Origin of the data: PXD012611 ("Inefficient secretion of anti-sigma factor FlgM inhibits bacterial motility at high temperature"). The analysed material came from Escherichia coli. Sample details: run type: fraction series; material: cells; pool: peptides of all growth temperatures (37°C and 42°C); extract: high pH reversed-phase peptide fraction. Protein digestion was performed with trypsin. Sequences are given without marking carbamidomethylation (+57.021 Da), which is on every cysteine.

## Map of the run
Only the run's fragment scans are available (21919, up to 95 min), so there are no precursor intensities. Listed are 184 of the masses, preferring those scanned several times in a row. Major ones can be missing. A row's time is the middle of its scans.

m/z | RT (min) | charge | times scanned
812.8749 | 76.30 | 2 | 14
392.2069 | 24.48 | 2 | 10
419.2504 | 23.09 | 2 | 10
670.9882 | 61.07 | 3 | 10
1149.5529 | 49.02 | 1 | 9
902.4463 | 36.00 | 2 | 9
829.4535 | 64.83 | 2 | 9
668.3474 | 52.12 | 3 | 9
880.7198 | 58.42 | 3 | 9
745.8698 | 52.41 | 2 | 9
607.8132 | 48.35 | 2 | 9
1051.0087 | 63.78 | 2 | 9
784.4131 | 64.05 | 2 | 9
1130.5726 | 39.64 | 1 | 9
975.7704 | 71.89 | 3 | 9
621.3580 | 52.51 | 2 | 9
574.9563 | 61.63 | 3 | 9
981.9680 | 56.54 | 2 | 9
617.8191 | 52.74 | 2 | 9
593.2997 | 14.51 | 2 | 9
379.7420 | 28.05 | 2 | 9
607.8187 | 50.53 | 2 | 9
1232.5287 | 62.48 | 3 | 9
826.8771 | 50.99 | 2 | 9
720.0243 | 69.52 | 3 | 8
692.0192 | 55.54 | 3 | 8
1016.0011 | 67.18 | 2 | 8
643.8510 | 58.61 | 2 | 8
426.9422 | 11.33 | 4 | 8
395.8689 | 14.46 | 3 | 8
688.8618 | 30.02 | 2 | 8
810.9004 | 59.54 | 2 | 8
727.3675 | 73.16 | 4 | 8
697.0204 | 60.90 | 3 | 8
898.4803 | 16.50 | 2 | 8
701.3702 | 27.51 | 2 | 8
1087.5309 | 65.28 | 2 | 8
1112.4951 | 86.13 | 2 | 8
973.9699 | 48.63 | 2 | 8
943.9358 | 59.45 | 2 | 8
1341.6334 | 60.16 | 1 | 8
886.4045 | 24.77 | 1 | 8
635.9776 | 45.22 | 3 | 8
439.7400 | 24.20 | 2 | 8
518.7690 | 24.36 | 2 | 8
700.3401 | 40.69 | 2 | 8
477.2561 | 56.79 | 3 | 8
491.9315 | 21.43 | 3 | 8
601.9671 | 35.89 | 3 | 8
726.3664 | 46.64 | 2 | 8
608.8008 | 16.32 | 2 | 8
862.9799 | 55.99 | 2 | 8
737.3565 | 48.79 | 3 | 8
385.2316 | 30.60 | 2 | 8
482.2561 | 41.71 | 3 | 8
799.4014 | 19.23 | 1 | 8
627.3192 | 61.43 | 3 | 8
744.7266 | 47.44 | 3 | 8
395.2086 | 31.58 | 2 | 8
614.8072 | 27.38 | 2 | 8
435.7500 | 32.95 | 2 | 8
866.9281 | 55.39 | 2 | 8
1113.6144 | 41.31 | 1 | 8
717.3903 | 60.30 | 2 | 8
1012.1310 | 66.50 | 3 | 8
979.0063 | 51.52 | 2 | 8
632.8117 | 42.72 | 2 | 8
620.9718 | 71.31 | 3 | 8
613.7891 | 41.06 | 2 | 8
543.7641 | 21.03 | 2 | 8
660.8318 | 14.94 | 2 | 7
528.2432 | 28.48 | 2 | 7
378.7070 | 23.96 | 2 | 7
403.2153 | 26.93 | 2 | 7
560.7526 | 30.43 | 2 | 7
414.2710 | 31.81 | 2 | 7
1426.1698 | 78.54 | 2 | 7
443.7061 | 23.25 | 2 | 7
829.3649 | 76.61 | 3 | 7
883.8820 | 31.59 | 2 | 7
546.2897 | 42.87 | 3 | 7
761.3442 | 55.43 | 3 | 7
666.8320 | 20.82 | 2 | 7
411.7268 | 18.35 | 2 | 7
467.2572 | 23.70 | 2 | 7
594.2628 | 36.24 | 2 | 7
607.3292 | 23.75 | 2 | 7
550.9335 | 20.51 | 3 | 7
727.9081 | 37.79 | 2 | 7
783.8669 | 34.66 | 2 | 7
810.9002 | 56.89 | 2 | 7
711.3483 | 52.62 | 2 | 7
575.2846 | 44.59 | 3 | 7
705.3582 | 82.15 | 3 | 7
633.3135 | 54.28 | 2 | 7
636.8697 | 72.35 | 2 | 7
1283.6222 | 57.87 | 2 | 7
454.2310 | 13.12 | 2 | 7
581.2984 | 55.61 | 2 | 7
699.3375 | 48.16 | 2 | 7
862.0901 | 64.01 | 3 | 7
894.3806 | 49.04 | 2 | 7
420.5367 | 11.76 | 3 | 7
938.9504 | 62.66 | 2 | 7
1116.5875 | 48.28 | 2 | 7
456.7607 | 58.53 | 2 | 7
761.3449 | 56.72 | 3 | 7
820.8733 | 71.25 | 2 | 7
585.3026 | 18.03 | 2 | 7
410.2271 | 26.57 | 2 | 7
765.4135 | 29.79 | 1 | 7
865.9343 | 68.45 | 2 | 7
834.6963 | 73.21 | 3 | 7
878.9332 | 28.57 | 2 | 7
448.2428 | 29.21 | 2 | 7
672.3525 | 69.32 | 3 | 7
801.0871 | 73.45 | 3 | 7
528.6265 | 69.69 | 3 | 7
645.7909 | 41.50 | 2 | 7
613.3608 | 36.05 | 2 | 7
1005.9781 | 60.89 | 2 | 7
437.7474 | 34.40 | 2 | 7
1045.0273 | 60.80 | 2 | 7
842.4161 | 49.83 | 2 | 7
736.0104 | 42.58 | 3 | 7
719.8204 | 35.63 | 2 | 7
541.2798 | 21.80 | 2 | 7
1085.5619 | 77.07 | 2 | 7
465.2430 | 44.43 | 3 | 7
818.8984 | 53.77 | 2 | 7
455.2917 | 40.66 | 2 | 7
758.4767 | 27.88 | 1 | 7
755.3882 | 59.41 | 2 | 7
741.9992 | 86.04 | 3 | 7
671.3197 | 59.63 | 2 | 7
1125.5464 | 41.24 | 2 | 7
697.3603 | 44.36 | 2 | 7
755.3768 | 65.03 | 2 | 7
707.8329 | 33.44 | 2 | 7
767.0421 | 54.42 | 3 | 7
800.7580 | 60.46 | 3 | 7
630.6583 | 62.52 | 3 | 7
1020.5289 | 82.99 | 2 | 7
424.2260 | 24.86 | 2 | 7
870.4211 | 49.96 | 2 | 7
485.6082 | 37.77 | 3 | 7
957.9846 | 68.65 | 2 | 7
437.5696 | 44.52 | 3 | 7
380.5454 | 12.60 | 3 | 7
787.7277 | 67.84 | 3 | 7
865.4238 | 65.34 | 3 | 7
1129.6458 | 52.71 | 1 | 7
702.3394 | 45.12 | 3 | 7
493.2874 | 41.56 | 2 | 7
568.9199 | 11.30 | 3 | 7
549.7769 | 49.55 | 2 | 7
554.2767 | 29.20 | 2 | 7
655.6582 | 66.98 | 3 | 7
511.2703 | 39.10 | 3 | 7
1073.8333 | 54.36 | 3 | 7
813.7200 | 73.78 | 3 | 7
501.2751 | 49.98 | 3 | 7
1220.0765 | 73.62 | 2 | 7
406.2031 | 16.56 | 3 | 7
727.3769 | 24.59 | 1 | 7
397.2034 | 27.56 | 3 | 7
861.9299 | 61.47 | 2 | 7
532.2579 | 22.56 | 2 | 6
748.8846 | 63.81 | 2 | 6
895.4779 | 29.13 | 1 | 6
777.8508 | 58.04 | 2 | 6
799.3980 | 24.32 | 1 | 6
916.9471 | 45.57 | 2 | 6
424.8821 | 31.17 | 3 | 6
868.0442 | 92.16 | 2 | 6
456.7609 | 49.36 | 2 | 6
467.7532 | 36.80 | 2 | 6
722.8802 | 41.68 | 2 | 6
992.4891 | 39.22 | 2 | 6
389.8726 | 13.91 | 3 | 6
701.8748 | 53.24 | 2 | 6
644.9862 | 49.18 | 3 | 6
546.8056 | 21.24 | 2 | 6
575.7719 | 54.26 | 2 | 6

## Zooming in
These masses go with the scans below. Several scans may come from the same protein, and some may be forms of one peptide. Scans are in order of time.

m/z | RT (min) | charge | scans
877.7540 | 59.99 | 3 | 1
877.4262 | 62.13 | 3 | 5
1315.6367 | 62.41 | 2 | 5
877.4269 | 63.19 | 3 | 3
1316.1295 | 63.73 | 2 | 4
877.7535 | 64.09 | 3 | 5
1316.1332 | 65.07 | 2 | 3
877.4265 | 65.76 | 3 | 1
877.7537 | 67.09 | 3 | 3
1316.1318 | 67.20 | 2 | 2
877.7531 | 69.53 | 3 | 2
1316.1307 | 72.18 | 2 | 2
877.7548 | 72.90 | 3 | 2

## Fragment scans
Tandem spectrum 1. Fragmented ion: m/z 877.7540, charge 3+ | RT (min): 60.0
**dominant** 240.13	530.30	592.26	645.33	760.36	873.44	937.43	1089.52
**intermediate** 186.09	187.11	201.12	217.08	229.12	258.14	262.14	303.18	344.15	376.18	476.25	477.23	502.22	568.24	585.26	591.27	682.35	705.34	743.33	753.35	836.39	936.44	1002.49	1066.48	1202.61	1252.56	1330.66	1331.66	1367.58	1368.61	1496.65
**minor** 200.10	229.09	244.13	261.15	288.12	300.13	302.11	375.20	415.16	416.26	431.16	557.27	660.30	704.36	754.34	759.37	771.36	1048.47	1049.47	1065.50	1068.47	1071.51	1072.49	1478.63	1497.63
Ranked matches:
* NANDGISVAQTTEGALSEIN[+0.9840]N[+0.9840]NLQR, probable
* NANDGISVAQTTEGALSEIN[+0.9840]NN[+0.9840]LQR, unlikely
The doubt is over which residue is modified.
Source protein: Flagellin (fliC, P04949)
Fragment annotation, taking the likeliest candidate: 186.09 b2; 187.11 internal-SV; 200.10 internal-AQ; 201.12 internal-IS; 217.08 internal-SE; 229.12 internal-IN[+0.9840]; 240.13 internal-GIS-18; 258.14 internal-GIS; 288.12 internal-TEG; 300.13 b3; 303.18 y2; 344.15 internal-IN[+0.9840]N[+0.9840]; 415.16 b4; 416.26 y3; 530.30 y4; 557.27 a6; 568.24 b6-17; 585.26 b6; 645.33 y5; 743.33 y6-17; 753.35 b8-18; 754.34 b8-17; 760.36 y6; 771.36 b8; 873.44 y7; 1002.49 y8; 1071.51 b11; 1072.49 y9-17; 1089.52 y9; 1202.61 y10; 1330.66 y12; 1331.66 y12 isotope

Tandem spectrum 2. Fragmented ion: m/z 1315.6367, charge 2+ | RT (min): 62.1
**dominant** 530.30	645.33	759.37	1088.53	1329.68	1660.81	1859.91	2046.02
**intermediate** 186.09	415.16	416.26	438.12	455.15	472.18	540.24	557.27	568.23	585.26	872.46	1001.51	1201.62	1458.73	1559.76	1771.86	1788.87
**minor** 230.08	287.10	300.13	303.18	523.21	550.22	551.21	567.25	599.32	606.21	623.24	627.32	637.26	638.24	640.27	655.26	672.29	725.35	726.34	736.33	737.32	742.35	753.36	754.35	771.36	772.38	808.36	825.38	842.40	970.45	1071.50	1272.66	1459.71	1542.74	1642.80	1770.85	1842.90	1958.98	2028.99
Against scan 1, the neutral mass is about 0.98 Da lighter. Recurring here: scan 1's b4, b6, b8, b11, y2, y3, y4 and y5. Shifted by that mass: that scan's y6 to 759.37, y7 to 872.46, y8 to 1001.51, y9 to 1088.53, y10 to 1201.62.
Ranked matches:
* NANDGISVAQTTEGALSEINN[+0.9840]NLQR, probable
* NANDGISVAQTTEGALSEINNN[+0.9840]LQR, unlikely
The doubt is over which residue is modified.
Source protein: Flagellin (fliC, P04949)
Fragment annotation, taking the likeliest candidate: 186.09 b2; 230.08 internal-ND; 287.10 internal-NDG; 300.13 b3; 303.18 y2; 415.16 b4; 416.26 y3; 455.15 b5-17; 472.18 b5; 530.30 y4; 557.27 a6; 567.25 b6-18; 568.23 b6-17; 585.26 b6; 645.33 y5; 655.26 b7-17; 672.29 b7; 742.35 y6-17; 753.36 b8-18; 759.37 y6; 771.36 b8; 825.38 b9-17; 842.40 b9; 872.46 y7; 970.45 b10; 1001.51 y8; 1071.50 b11; 1088.53 y9; 1201.62 y10; 1272.66 y11; 1329.68 y12; 1458.73 y13; 1542.74 b16; 1559.76 y14; 1642.80 y15-18; 1660.81 y15; 1770.85 y16-18; 1771.86 y16-17; 1788.87 y16; 1859.91 y17; 1958.98 y18; 2028.99 y19-17; 2046.02 y19

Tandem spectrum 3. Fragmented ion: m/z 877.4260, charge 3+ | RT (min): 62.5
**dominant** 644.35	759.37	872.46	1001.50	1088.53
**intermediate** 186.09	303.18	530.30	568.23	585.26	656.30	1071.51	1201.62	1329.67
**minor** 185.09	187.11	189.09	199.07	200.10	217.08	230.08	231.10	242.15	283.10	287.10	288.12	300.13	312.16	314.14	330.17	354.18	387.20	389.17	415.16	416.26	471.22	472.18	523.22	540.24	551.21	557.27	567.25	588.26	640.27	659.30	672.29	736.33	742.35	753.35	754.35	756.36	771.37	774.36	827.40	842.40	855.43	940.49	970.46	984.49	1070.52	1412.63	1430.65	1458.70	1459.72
Same neutral mass as scan 2, in a different charge state and at about the same time. A modification may sit on another residue here, which would move the fragments between the two sites. The peaks in common include that scan's y3, y4, y6, y7, y8, y9, y10 and y12.
Ranked matches:
* NANDGISVAQTTEGALSEIN[+0.9840]NNLQR, probable
Source protein: Flagellin (fliC, P04949)
Fragment annotation: 186.09 b2; 187.11 internal-SV; 189.09 internal-SE-28; 199.07 internal-SE-18; 200.10 internal-AQ; 217.08 internal-SE; 230.08 internal-ND; 231.10 internal-TE; 242.15 internal-LQ; 283.10 b3-17; 287.10 internal-NDG; 288.12 internal-TEG; 300.13 b3; 303.18 y2; 312.16 internal-LSE-18; 330.17 internal-LSE; 389.17 internal-TTEG; 415.16 b4; 416.26 y3; 472.18 b5; 530.30 y4; 557.27 a6; 567.25 b6-18; 568.23 b6-17; 585.26 b6; 644.35 y5; 672.29 b7; 742.35 y6-17; 753.35 b8-18; 759.37 y6; 771.37 b8; 842.40 b9; 855.43 y7-17; 872.46 y7; 970.46 b10; 1001.50 y8; 1070.52 y9-18; 1071.51 b11; 1088.53 y9; 1201.62 y10; 1329.67 y12; 1412.63 b15-17

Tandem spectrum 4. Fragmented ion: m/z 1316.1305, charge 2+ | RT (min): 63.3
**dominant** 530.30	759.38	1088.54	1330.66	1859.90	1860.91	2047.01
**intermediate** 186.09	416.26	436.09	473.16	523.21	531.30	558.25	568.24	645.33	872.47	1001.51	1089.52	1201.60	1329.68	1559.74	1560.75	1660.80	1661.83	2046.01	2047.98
Same neutral mass as scan 1, at another charge, but 3 min later. A modification may sit on another residue here, which would move the fragments between the two sites. Recurring here: scan 1's b2, y3, y4 and y5.
Ranked matches:
* NAN[+0.9840]DGISVAQTTEGALSEINN[+0.9840]NLQR, possible
* N[+0.9840]ANDGISVAQTTEGALSEINN[+0.9840]NLQR, unlikely
* NAN[+0.9840]DGISVAQTTEGALSEINNN[+0.9840]LQR, unlikely
The doubt is over which residue is modified.
Source protein: Flagellin (fliC, P04949)
Fragment annotation, taking the likeliest candidate: 186.09 b2; 416.26 y3; 473.16 b5; 530.30 y4; 568.24 b6-18; 645.33 y5; 759.38 y6; 872.47 y7; 1001.51 y8; 1088.54 y9; 1201.60 y10; 1329.68 y12; 1559.74 y14; 1560.75 y14 isotope; 1660.80 y15; 1859.90 y17; 1860.91 y17 isotope; 2046.01 y19

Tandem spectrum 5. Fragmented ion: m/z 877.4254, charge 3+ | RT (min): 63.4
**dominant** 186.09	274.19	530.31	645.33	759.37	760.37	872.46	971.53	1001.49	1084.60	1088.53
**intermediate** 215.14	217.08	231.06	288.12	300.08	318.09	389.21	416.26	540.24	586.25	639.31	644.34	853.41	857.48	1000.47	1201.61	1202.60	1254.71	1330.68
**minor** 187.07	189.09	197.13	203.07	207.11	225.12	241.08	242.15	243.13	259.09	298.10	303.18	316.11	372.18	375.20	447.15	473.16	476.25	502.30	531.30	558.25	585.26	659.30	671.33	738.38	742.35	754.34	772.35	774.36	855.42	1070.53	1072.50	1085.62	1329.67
The same precursor as scan 3. A modification may sit on another residue here, which would move the fragments between the two sites. The peaks in common include scan 3's y3, y4, y6, y7, y8, y9, y10 and y12.
Ranked matches:
* NANDGISVAQTTEGALSEINN[+0.9840]NLQR, possible
* NANDGISVAQTTEGALSEINNN[+0.9840]LQR, unlikely
* NANDGISVAQTTEGALSEIN[+0.9840]NNLQR, unlikely
The doubt is over which residue is modified.
Source protein: Flagellin (fliC, P04949)
Fragment annotation, taking the likeliest candidate: 186.09 b2; 187.07 internal-EG; 189.09 internal-SE-28; 215.14 internal-EI-28; 217.08 internal-SE; 225.12 internal-EI-18; 242.15 internal-LQ; 243.13 internal-EI; 288.12 internal-TEG; 303.18 y2; 416.26 y3; 530.31 y4; 585.26 b6; 645.33 y5; 742.35 y6-17; 754.34 b8-17; 759.37 y6; 855.42 y7-17; 872.46 y7; 1001.49 y8; 1070.53 y9-18; 1088.53 y9; 1201.61 y10; 1329.67 y12

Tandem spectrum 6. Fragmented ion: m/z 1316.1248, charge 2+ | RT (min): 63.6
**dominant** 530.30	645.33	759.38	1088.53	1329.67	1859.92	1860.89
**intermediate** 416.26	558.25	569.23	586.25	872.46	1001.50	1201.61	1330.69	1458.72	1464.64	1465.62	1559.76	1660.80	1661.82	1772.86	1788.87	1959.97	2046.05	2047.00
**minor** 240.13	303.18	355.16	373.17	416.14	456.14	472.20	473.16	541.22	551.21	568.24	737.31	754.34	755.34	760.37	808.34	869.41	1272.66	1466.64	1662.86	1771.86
The same neutral mass as scan 1, in a different charge state, but 4 min later. A modification may sit on another residue here, which would move the fragments between the two sites. Shared peaks include scan 1's y2, y3, y4 and y5.
Ranked matches:
* NAN[+0.9840]DGISVAQTTEGALSEINN[+0.9840]NLQR, possible
* N[+0.9840]ANDGISVAQTTEGALSEINN[+0.9840]NLQR, unlikely
* NAN[+0.9840]DGISVAQTTEGALSEINNN[+0.9840]LQR, unlikely
The doubt is over which residue is modified.
Source protein: Flagellin (fliC, P04949)
Fragment annotation, taking the likeliest candidate: 303.18 y2; 373.17 internal-DGIS; 416.14 b4; 416.26 y3; 456.14 b5-17; 472.20 internal-EINN[+0.9840]; 473.16 b5; 530.30 y4; 558.25 a6; 568.24 b6-18; 569.23 b6-17; 586.25 b6; 645.33 y5; 754.34 b8-18; 759.38 y6; 872.46 y7; 1001.50 y8; 1088.53 y9; 1201.61 y10; 1272.66 y11; 1329.67 y12; 1458.72 y13; 1559.76 y14; 1660.80 y15; 1661.82 y15 isotope; 1771.86 y16-17; 1788.87 y16; 1859.92 y17

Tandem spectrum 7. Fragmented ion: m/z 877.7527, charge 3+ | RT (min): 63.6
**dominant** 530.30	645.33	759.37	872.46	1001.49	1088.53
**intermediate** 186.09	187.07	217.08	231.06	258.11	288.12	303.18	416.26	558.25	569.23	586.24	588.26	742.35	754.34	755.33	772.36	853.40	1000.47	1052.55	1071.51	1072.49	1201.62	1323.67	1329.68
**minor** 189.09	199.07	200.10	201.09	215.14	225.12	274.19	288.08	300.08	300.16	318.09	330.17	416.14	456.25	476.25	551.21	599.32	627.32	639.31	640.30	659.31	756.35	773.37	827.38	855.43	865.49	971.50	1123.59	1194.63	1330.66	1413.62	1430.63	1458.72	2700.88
Same precursor as scan 1, but 4 min later. A modification may sit on another residue here, which would move the fragments between the two sites. Shared peaks include that scan's b2, y2, y3, y4 and y5.
Ranked matches:
* NAN[+0.9840]DGISVAQTTEGALSEINN[+0.9840]NLQR, possible
* N[+0.9840]ANDGISVAQTTEGALSEINN[+0.9840]NLQR, possible
The doubt is over which residue is modified.
Source protein: Flagellin (fliC, P04949)
Fragment annotation, taking the likeliest candidate: 186.09 b2; 187.07 internal-AN[+0.9840]; 189.09 internal-SE-28; 199.07 internal-SE-18; 200.10 internal-AQ; 217.08 internal-SE; 231.06 internal-N[+0.9840]D; 258.11 internal-EGA; 288.08 internal-N[+0.9840]DG; 288.12 internal-TEG; 303.18 y2; 330.17 internal-LSE; 416.14 b4; 416.26 y3; 530.30 y4; 558.25 a6; 586.24 b6; 645.33 y5; 742.35 y6-17; 754.34 b8-18; 759.37 y6; 855.43 y7-17; 872.46 y7; 1001.49 y8; 1071.51 y9-17; 1072.49 b11; 1088.53 y9; 1201.62 y10; 1329.68 y12; 1413.62 b15-17; 1430.63 b15; 1458.72 y13

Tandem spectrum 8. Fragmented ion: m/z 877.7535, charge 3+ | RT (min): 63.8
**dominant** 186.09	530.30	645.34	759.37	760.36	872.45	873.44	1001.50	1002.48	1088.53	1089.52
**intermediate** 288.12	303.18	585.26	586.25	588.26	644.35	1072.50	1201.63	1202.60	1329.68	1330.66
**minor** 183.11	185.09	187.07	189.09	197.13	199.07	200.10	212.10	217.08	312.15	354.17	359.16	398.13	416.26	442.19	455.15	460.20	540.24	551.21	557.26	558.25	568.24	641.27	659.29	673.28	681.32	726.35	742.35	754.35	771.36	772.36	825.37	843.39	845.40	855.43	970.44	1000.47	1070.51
Ranked matches:
* N[+0.9840]ANDGISVAQTTEGALSEINN[+0.9840]NLQR, possible
* N[+0.9840]ANDGISVAQTTEGALSEIN[+0.9840]NNLQR, unlikely
* NAN[+0.9840]DGISVAQTTEGALSEINN[+0.9840]NLQR, unlikely
* NAN[+0.9840]DGISVAQTTEGALSEIN[+0.9840]NNLQR, unlikely
The doubt is over which residue is modified.
Source protein: Flagellin (fliC, P04949)
Fragment annotation, taking the likeliest candidate: 186.09 internal-AN; 187.07 b2; 189.09 internal-SE-28; 199.07 internal-SE-18; 200.10 internal-AQ; 217.08 internal-SE; 288.12 internal-TEG; 303.18 y2; 359.16 internal-TEGA; 398.13 b4-18; 416.26 y3; 455.15 b5-18; 530.30 y4; 558.25 a6; 568.24 b6-18; 586.25 b6; 645.34 y5; 673.28 b7; 742.35 y6-17; 754.35 b8-18; 759.37 y6; 772.36 b8; 825.37 b9-18; 843.39 b9; 855.43 y7-17; 872.45 y7; 1001.50 y8; 1070.51 y9-18; 1072.50 b11; 1088.53 y9; 1201.63 y10; 1329.68 y12

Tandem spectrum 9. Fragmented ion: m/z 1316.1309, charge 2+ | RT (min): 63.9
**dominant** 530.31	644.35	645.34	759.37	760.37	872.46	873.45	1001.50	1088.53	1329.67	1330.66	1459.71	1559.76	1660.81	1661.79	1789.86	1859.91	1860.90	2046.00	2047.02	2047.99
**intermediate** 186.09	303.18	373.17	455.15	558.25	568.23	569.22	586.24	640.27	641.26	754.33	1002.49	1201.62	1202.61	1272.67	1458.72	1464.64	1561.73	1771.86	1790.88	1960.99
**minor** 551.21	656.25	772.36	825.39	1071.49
The same neutral mass as scan 1, in a different charge state, but 4 min later. A modification may sit on another residue here, which would move the fragments between the two sites. The peaks in common include scan 1's b2, y2, y4 and y5.
Ranked matches:
* NAN[+0.9840]DGISVAQTTEGALSEINN[+0.9840]NLQR, possible
* NAN[+0.9840]DGISVAQTTEGALSEIN[+0.9840]NNLQR, unlikely
The doubt is over which residue is modified.
Source protein: Flagellin (fliC, P04949)
Fragment annotation, taking the likeliest candidate: 186.09 b2; 303.18 y2; 373.17 internal-DGIS; 455.15 b5-18; 530.31 y4; 558.25 a6; 568.23 b6-18; 569.22 b6-17; 586.24 b6; 645.34 y5; 656.25 b7-17; 754.33 b8-18; 759.37 y6; 872.46 y7; 1001.50 y8; 1088.53 y9; 1201.62 y10; 1272.67 y11; 1329.67 y12; 1458.72 y13; 1559.76 y14; 1660.81 y15; 1771.86 y16-17; 1859.91 y17; 1860.90 y17 isotope; 2046.00 y19

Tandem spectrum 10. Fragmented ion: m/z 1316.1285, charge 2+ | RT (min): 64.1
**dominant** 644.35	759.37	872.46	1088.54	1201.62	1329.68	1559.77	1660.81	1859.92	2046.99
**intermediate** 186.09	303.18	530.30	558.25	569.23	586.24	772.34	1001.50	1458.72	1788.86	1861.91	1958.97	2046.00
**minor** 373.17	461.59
The same neutral mass as scan 1, in a different charge state, but 4 min later. A modification may sit on another residue here, which would move the fragments between the two sites. Shared peaks include that scan's b2, y2 and y4.
Ranked matches:
* NAN[+0.9840]DGISVAQTTEGALSEIN[+0.9840]NNLQR, likely
* N[+0.9840]ANDGISVAQTTEGALSEIN[+0.9840]NNLQR, unlikely
* NAN[+0.9840]DGISVAQTTEGALSEINN[+0.9840]NLQR, unlikely
The doubt is over which residue is modified.
Source protein: Flagellin (fliC, P04949)
Fragment annotation, taking the likeliest candidate: 186.09 b2; 303.18 y2; 373.17 internal-DGIS; 530.30 y4; 558.25 a6; 569.23 b6-17; 586.24 b6; 644.35 y5; 759.37 y6; 772.34 b8; 872.46 y7; 1001.50 y8; 1088.54 y9; 1201.62 y10; 1329.68 y12; 1458.72 y13; 1559.77 y14; 1660.81 y15; 1788.86 y16; 1859.92 y17; 1958.97 y18; 2046.00 y19; 2046.99 y19 isotope

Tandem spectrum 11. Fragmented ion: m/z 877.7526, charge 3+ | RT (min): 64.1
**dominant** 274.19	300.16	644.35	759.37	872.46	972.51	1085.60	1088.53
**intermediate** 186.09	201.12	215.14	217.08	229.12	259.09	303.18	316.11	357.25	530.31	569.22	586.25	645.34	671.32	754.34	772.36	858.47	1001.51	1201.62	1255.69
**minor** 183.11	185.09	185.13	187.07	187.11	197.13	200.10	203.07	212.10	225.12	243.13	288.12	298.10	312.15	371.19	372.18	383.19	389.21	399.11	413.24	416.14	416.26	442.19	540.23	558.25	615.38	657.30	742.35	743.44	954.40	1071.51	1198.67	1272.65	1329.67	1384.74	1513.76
Ranked matches:
* NAN[+0.9840]DGISVAQTTEGALSEIN[+0.9840]NNLQR, possible
* N[+0.9840]ANDGISVAQTTEGALSEIN[+0.9840]NNLQR, unlikely
* NAN[+0.9840]DGISVAQTTEGALSEINN[+0.9840]NLQR, unlikely
* N[+0.9840]ANDGISVAQTTEGALSEINN[+0.9840]NLQR, unlikely
The doubt is over which residue is modified.
Source protein: Flagellin (fliC, P04949)
Fragment annotation, taking the likeliest candidate: 183.11 internal-IS-18; 185.13 internal-AL; 186.09 b2; 187.07 internal-AN[+0.9840]; 187.11 internal-SV; 200.10 internal-AQ; 201.12 internal-IS; 215.14 internal-EI-28; 217.08 internal-SE; 225.12 internal-EI-18; 229.12 internal-IN[+0.9840]; 243.13 internal-EI; 288.12 internal-TEG; 303.18 y2; 371.19 internal-EGAL; 399.11 b4-17; 416.14 b4; 416.26 y3; 530.31 y4; 569.22 b6-17; 586.25 b6; 644.35 y5; 742.35 y6-17; 754.34 b8-18; 759.37 y6; 772.36 b8; 872.46 y7; 954.40 b10-17; 1001.51 y8; 1071.51 y9-17; 1088.53 y9; 1201.62 y10; 1272.65 y11; 1329.67 y12

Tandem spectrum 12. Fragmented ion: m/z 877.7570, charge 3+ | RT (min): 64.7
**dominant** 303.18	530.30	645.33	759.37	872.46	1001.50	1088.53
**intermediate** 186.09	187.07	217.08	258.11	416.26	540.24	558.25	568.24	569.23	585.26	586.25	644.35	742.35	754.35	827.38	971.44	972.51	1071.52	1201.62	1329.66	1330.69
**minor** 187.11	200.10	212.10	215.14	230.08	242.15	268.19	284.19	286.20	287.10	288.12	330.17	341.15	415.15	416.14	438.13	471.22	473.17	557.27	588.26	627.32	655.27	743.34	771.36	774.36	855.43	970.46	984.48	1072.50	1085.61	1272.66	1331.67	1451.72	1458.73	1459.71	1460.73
Ranked matches:
* N[+0.9840]ANDGISVAQTTEGALSEINN[+0.9840]NLQR, unlikely
* N[+0.9840]ANDGISVAQTTEGALSEIN[+0.9840]NNLQR, unlikely
* NAN[+0.9840]DGISVAQTTEGALSEIN[+0.9840]NNLQR, unlikely
* NAN[+0.9840]DGISVAQTTEGALSEINN[+0.9840]NLQR, unlikely
The doubt is over which residue is modified.
Source protein: Flagellin (fliC, P04949)
Fragment annotation, taking the likeliest candidate: 186.09 internal-AN; 187.07 b2; 187.11 internal-SV; 200.10 internal-AQ; 217.08 internal-SE; 230.08 internal-ND; 242.15 internal-LQ; 258.11 internal-EGA; 287.10 internal-NDG; 288.12 internal-TEG; 303.18 y2; 330.17 internal-LSE; 416.14 b4; 416.26 y3; 471.22 internal-N[+0.9840]NLQ; 473.17 b5; 530.30 y4; 558.25 a6; 568.24 b6-18; 586.25 b6; 645.33 y5; 655.27 b7-18; 742.35 y6-17; 759.37 y6; 855.43 y7-17; 872.46 y7; 971.44 b10; 984.48 y8-17; 1001.50 y8; 1071.52 y9-17; 1072.50 b11; 1088.53 y9; 1201.62 y10; 1272.66 y11; 1458.73 y13

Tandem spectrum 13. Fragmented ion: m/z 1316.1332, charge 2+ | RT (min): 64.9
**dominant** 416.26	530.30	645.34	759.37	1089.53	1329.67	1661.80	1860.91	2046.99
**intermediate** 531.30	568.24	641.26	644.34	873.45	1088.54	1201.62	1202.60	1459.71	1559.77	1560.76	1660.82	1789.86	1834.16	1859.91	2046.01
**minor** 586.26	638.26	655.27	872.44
Ranked matches:
* NANDGISVAQTTEGALSEIN[+0.9840]N[+0.9840]NLQR, possible
* NANDGISVAQTTEGALSEIN[+0.9840]NN[+0.9840]LQR, possible
The doubt is over which residue is modified.
Source protein: Flagellin (fliC, P04949)
Fragment annotation, taking the likeliest candidate: 416.26 y3; 530.30 y4; 568.24 b6-17; 645.34 y5; 655.27 b7-17; 873.45 y7; 1089.53 y9; 1202.60 y10; 1459.71 y13; 1560.76 y14; 1661.80 y15; 1789.86 y16; 1860.91 y17; 2046.99 y19

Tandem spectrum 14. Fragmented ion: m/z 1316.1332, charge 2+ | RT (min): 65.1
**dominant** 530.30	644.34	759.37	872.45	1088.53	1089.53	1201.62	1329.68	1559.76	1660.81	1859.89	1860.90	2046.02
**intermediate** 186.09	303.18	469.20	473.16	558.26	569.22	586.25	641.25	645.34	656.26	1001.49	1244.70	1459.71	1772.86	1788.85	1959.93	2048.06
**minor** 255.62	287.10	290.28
Same neutral mass as scan 1, at another charge, but 5 min later. A modification may sit on another residue here, which would move the fragments between the two sites. The peaks in common include scan 1's b2, y2, y4 and y5.
Ranked matches:
* NAN[+0.9840]DGISVAQTTEGALSEINN[+0.9840]NLQR, possible
* NAN[+0.9840]DGISVAQTTEGALSEIN[+0.9840]NNLQR, unlikely
* N[+0.9840]ANDGISVAQTTEGALSEINN[+0.9840]NLQR, unlikely
The doubt is over which residue is modified.
Source protein: Flagellin (fliC, P04949)
Fragment annotation, taking the likeliest candidate: 186.09 b2; 303.18 y2; 473.16 b5; 530.30 y4; 569.22 b6-17; 586.25 b6; 645.34 y5; 656.26 b7-17; 759.37 y6; 872.45 y7; 1001.49 y8; 1088.53 y9; 1089.53 y9 isotope; 1201.62 y10; 1329.68 y12; 1559.76 y14; 1660.81 y15; 1788.85 y16; 1859.89 y17; 1860.90 y17 isotope; 2046.02 y19

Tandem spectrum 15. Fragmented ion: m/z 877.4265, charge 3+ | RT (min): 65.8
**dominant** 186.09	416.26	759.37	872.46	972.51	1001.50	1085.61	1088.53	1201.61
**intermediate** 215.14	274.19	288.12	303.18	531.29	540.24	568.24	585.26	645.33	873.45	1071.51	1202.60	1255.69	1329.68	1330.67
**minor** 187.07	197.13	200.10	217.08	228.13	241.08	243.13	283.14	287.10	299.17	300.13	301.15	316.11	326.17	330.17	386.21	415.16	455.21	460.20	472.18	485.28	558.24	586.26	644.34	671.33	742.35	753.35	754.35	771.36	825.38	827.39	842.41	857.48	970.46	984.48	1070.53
Same neutral mass as scan 2, at another charge, but 4 min later. A modification may sit on another residue here, which would move the fragments between the two sites. Recurring here: that scan's y3, y5, y6, y7, y8, y9, y10 and y12.
Ranked matches:
* NANDGISVAQTTEGALSEINNN[+0.9840]LQR, confident
Source protein: Flagellin (fliC, P04949)
Fragment annotation: 186.09 b2; 187.07 internal-EG; 200.10 internal-AQ; 215.14 internal-EI-28; 217.08 internal-SE; 228.13 internal-IN; 243.13 internal-EI; 283.14 internal-AQT-18; 287.10 internal-NDG; 288.12 internal-TEG; 299.17 internal-VAQ; 300.13 b3; 301.15 internal-AQT; 303.18 y2; 330.17 internal-LSE; 386.21 internal-SVAQ; 415.16 b4; 416.26 y3; 460.20 internal-QTTE; 472.18 b5; 531.29 y4; 568.24 b6-17; 585.26 b6; 645.33 y5; 742.35 y6-17; 753.35 b8-18; 759.37 y6; 771.36 b8; 825.38 b9-17; 842.41 b9; 872.46 y7; 970.46 b10; 984.48 y8-17; 1001.50 y8; 1070.53 y9-18; 1071.51 b11; 1088.53 y9; 1201.61 y10; 1329.68 y12; 1330.67 y12 isotope

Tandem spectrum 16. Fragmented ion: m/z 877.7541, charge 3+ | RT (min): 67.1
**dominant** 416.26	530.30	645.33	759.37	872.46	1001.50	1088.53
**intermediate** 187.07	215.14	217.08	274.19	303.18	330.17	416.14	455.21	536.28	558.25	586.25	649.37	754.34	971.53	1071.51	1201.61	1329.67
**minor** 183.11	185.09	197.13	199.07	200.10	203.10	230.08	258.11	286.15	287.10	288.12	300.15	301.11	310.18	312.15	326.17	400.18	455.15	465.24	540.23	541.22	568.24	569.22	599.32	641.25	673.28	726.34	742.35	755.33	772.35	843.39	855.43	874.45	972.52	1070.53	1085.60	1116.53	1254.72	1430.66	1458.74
The same precursor as scan 1, but 7 min later. A modification may sit on another residue here, which would move the fragments between the two sites. Recurring here: that scan's y2, y3, y4 and y5.
Ranked matches:
* N[+0.9840]ANDGISVAQTTEGALSEINN[+0.9840]NLQR, probable
Source protein: Flagellin (fliC, P04949)
Fragment annotation: 185.09 internal-TT-18; 187.07 b2; 199.07 internal-SE-18; 200.10 internal-AQ; 203.10 internal-TT; 217.08 internal-SE; 230.08 internal-ND; 258.11 internal-EGA; 286.15 y2-17; 287.10 internal-NDG; 288.12 internal-TEG; 301.11 b3; 303.18 y2; 312.15 internal-LSE-18; 330.17 internal-LSE; 400.18 internal-NDGI; 416.14 b4; 416.26 y3; 455.15 b5-18; 530.30 y4; 558.25 a6; 568.24 b6-18; 569.22 b6-17; 586.25 b6; 645.33 y5; 673.28 b7; 742.35 y6-17; 754.34 b8-18; 759.37 y6; 772.35 b8; 843.39 b9; 855.43 y7-17; 872.46 y7; 1001.50 y8; 1070.53 y9-18; 1071.51 y9-17; 1088.53 y9; 1201.61 y10; 1329.67 y12; 1430.66 b15

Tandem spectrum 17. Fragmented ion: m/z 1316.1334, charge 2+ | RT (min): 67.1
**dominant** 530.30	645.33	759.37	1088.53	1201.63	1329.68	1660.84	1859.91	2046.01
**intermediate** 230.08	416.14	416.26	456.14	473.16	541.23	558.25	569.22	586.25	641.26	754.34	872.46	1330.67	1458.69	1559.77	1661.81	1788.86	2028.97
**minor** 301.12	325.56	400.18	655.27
Ranked matches:
* N[+0.9840]ANDGISVAQTTEGALSEINN[+0.9840]NLQR, possible
* NAN[+0.9840]DGISVAQTTEGALSEINN[+0.9840]NLQR, unlikely
* NAN[+0.9840]DGISVAQTTEGALSEINNN[+0.9840]LQR, unlikely
* N[+0.9840]ANDGISVAQTTEGALSEINNN[+0.9840]LQR, unlikely
The doubt is over which residue is modified.
Source protein: Flagellin (fliC, P04949)
Fragment annotation, taking the likeliest candidate: 230.08 internal-ND; 301.12 b3; 400.18 internal-NDGI; 416.14 b4; 416.26 y3; 456.14 b5-17; 473.16 b5; 530.30 y4; 558.25 a6; 569.22 b6-17; 586.25 b6; 645.33 y5; 655.27 b7-18; 754.34 b8-18; 759.37 y6; 872.46 y7; 1088.53 y9; 1201.63 y10; 1329.68 y12; 1559.77 y14; 1660.84 y15; 1788.86 y16; 1859.91 y17; 2028.97 y19-17; 2046.01 y19

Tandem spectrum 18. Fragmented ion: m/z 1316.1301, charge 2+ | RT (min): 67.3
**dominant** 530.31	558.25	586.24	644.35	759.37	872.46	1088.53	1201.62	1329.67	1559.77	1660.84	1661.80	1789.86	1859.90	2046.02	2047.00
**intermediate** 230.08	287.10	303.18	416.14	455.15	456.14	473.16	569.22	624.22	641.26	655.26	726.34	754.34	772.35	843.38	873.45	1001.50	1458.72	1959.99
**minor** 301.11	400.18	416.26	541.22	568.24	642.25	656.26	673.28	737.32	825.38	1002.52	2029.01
Ranked matches:
* NAN[+0.9840]DGISVAQTTEGALSEIN[+0.9840]NNLQR, possible
* N[+0.9840]ANDGISVAQTTEGALSEIN[+0.9840]NNLQR, possible
* NAN[+0.9840]DGISVAQTTEGALSEINN[+0.9840]NLQR, unlikely
* N[+0.9840]ANDGISVAQTTEGALSEINN[+0.9840]NLQR, unlikely
The doubt is over which residue is modified.
Source protein: Flagellin (fliC, P04949)
Fragment annotation, taking the likeliest candidate: 230.08 internal-N[+0.9840]N; 301.11 b3; 303.18 y2; 416.14 b4; 416.26 y3; 455.15 b5-18; 456.14 b5-17; 473.16 b5; 530.31 y4; 558.25 a6; 568.24 b6-18; 569.22 b6-17; 586.24 b6; 644.35 y5; 655.26 b7-18; 656.26 b7-17; 673.28 b7; 754.34 b8-18; 759.37 y6; 772.35 b8; 825.38 b9-18; 843.38 b9; 872.46 y7; 1001.50 y8; 1088.53 y9; 1201.62 y10; 1329.67 y12; 1458.72 y13; 1559.77 y14; 1859.90 y17; 2029.01 y19-17; 2046.02 y19

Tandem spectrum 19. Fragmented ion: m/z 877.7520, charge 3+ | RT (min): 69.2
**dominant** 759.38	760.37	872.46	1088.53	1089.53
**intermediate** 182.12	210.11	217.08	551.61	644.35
Ranked matches:
* N[+0.9840]ANDGISVAQTTEGALSEIN[+0.9840]NNLQR, unlikely
* NAN[+0.9840]DGISVAQTTEGALSEIN[+0.9840]NNLQR, unlikely
The doubt is over which residue is modified.
Source protein: Flagellin (fliC, P04949), if the peptide is right
Fragment annotation, taking the likeliest candidate: 217.08 internal-SE; 644.35 y5; 759.38 y6; 872.46 y7; 1088.53 y9

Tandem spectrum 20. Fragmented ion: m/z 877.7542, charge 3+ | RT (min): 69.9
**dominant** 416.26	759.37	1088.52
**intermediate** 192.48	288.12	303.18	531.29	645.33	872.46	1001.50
Same precursor as scan 16, but 3 min later. A modification may sit on another residue here, which would move the fragments between the two sites. The peaks in common include scan 16's y2, y3, y5, y6, y7, y8 and y9.
Ranked matches:
* N[+0.9840]ANDGISVAQTTEGALSEINNN[+0.9840]LQR, possible
* NAN[+0.9840]DGISVAQTTEGALSEINNN[+0.9840]LQR, unlikely
The doubt is over which residue is modified.
Source protein: Flagellin (fliC, P04949), if the peptide is right
Fragment annotation, taking the likeliest candidate: 288.12 internal-TEG; 303.18 y2; 416.26 y3; 531.29 y4; 645.33 y5; 759.37 y6; 872.46 y7; 1001.50 y8; 1088.52 y9

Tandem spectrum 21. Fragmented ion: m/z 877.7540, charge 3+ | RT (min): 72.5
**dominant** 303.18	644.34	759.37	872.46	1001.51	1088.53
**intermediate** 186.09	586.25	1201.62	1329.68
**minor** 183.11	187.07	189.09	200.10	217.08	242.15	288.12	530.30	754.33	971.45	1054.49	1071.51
Same precursor as scan 1, but 13 min later. A modification may sit on another residue here, which would move the fragments between the two sites. The peaks in common include scan 1's b2, y2 and y4.
Ranked matches:
* NAN[+0.9840]DGISVAQTTEGALSEIN[+0.9840]NNLQR, possible
* N[+0.9840]ANDGISVAQTTEGALSEIN[+0.9840]NNLQR, unlikely
* NAN[+0.9840]DGISVAQTTEGALSEINN[+0.9840]NLQR, unlikely
The doubt is over which residue is modified.
Source protein: Flagellin (fliC, P04949)
Fragment annotation, taking the likeliest candidate: 186.09 b2; 187.07 internal-AN[+0.9840]; 189.09 internal-SE-28; 200.10 internal-AQ; 217.08 internal-SE; 242.15 internal-LQ; 288.12 internal-TEG; 303.18 y2; 530.30 y4; 586.25 b6; 644.34 y5; 759.37 y6; 872.46 y7; 971.45 b10; 1001.51 y8; 1054.49 b11-18; 1071.51 y9-17; 1088.53 y9; 1201.62 y10; 1329.68 y12

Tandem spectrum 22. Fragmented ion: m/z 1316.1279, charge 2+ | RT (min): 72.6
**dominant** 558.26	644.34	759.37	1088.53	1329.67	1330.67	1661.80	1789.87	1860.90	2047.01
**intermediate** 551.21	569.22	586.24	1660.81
Same neutral mass as scan 16, at another charge, but 5 min later. A modification may sit on another residue here, which would move the fragments between the two sites. Shared peaks include scan 16's y6, y9 and y12.
Ranked matches:
* NANDGISVAQ[+0.9840]TTEGALSEIN[+0.9840]NNLQR, possible
* NAN[+0.9840]DGISVAQTTEGALSEIN[+0.9840]NNLQR, unlikely
* NANDGISVAQ[+0.9840]TTEGALSEINNN[+0.9840]LQR, unlikely
The doubt is over which residue is modified.
Source protein: Flagellin (fliC, P04949), if the peptide is right
Fragment annotation, taking the likeliest candidate: 644.34 y5; 759.37 y6; 1088.53 y9; 1329.67 y12; 1330.67 y12 isotope; 1660.81 y15; 1789.87 y16; 1860.90 y17; 2047.01 y19

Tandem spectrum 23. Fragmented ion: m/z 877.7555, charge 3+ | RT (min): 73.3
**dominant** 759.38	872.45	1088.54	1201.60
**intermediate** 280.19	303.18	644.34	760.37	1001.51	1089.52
Ranked matches:
* N[+0.9840]ANDGISVAQTTEGALSEIN[+0.9840]NNLQR, possible
* NAN[+0.9840]DGISVAQTTEGALSEIN[+0.9840]NNLQR, unlikely
The doubt is over which residue is modified.
Source protein: Flagellin (fliC, P04949), if the peptide is right
Fragment annotation, taking the likeliest candidate: 303.18 y2; 644.34 y5; 759.38 y6; 872.45 y7; 1001.51 y8; 1088.54 y9; 1201.60 y10

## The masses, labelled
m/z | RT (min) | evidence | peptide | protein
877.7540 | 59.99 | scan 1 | NANDGISVAQTTEGALSEIN[+0.9840]N[+0.9840]NLQR (site uncertain) | fliC
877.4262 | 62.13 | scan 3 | NANDGISVAQTTEGALSEIN[+0.9840]NNLQR | fliC
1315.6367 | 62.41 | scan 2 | NANDGISVAQTTEGALSEINN[+0.9840]NLQR (site uncertain) | fliC
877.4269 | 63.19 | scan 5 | NANDGISVAQTTEGALSEINN[+0.9840]NLQR (site uncertain) | fliC
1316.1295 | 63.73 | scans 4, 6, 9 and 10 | NAN[+0.9840]DGISVAQTTEGALSEIN[+0.9840]NNLQR (site uncertain) | fliC
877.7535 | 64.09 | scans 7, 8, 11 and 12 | NAN[+0.9840]DGISVAQTTEGALSEINN[+0.9840]NLQR (site uncertain) | fliC
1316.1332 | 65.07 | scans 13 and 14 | NAN[+0.9840]DGISVAQTTEGALSEINN[+0.9840]NLQR (site uncertain) | fliC
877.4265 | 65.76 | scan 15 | NANDGISVAQTTEGALSEINNN[+0.9840]LQR | fliC
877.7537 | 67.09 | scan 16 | N[+0.9840]ANDGISVAQTTEGALSEINN[+0.9840]NLQR | fliC
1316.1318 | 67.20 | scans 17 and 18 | NAN[+0.9840]DGISVAQTTEGALSEIN[+0.9840]NNLQR (site uncertain) | fliC
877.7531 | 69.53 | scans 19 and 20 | N[+0.9840]ANDGISVAQTTEGALSEINNN[+0.9840]LQR (uncertain) | fliC, if the peptide is right
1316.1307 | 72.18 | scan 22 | NANDGISVAQ[+0.9840]TTEGALSEIN[+0.9840]NNLQR (uncertain) | fliC, if the peptide is right
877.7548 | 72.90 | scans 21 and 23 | NAN[+0.9840]DGISVAQTTEGALSEIN[+0.9840]NNLQR (site uncertain) | fliC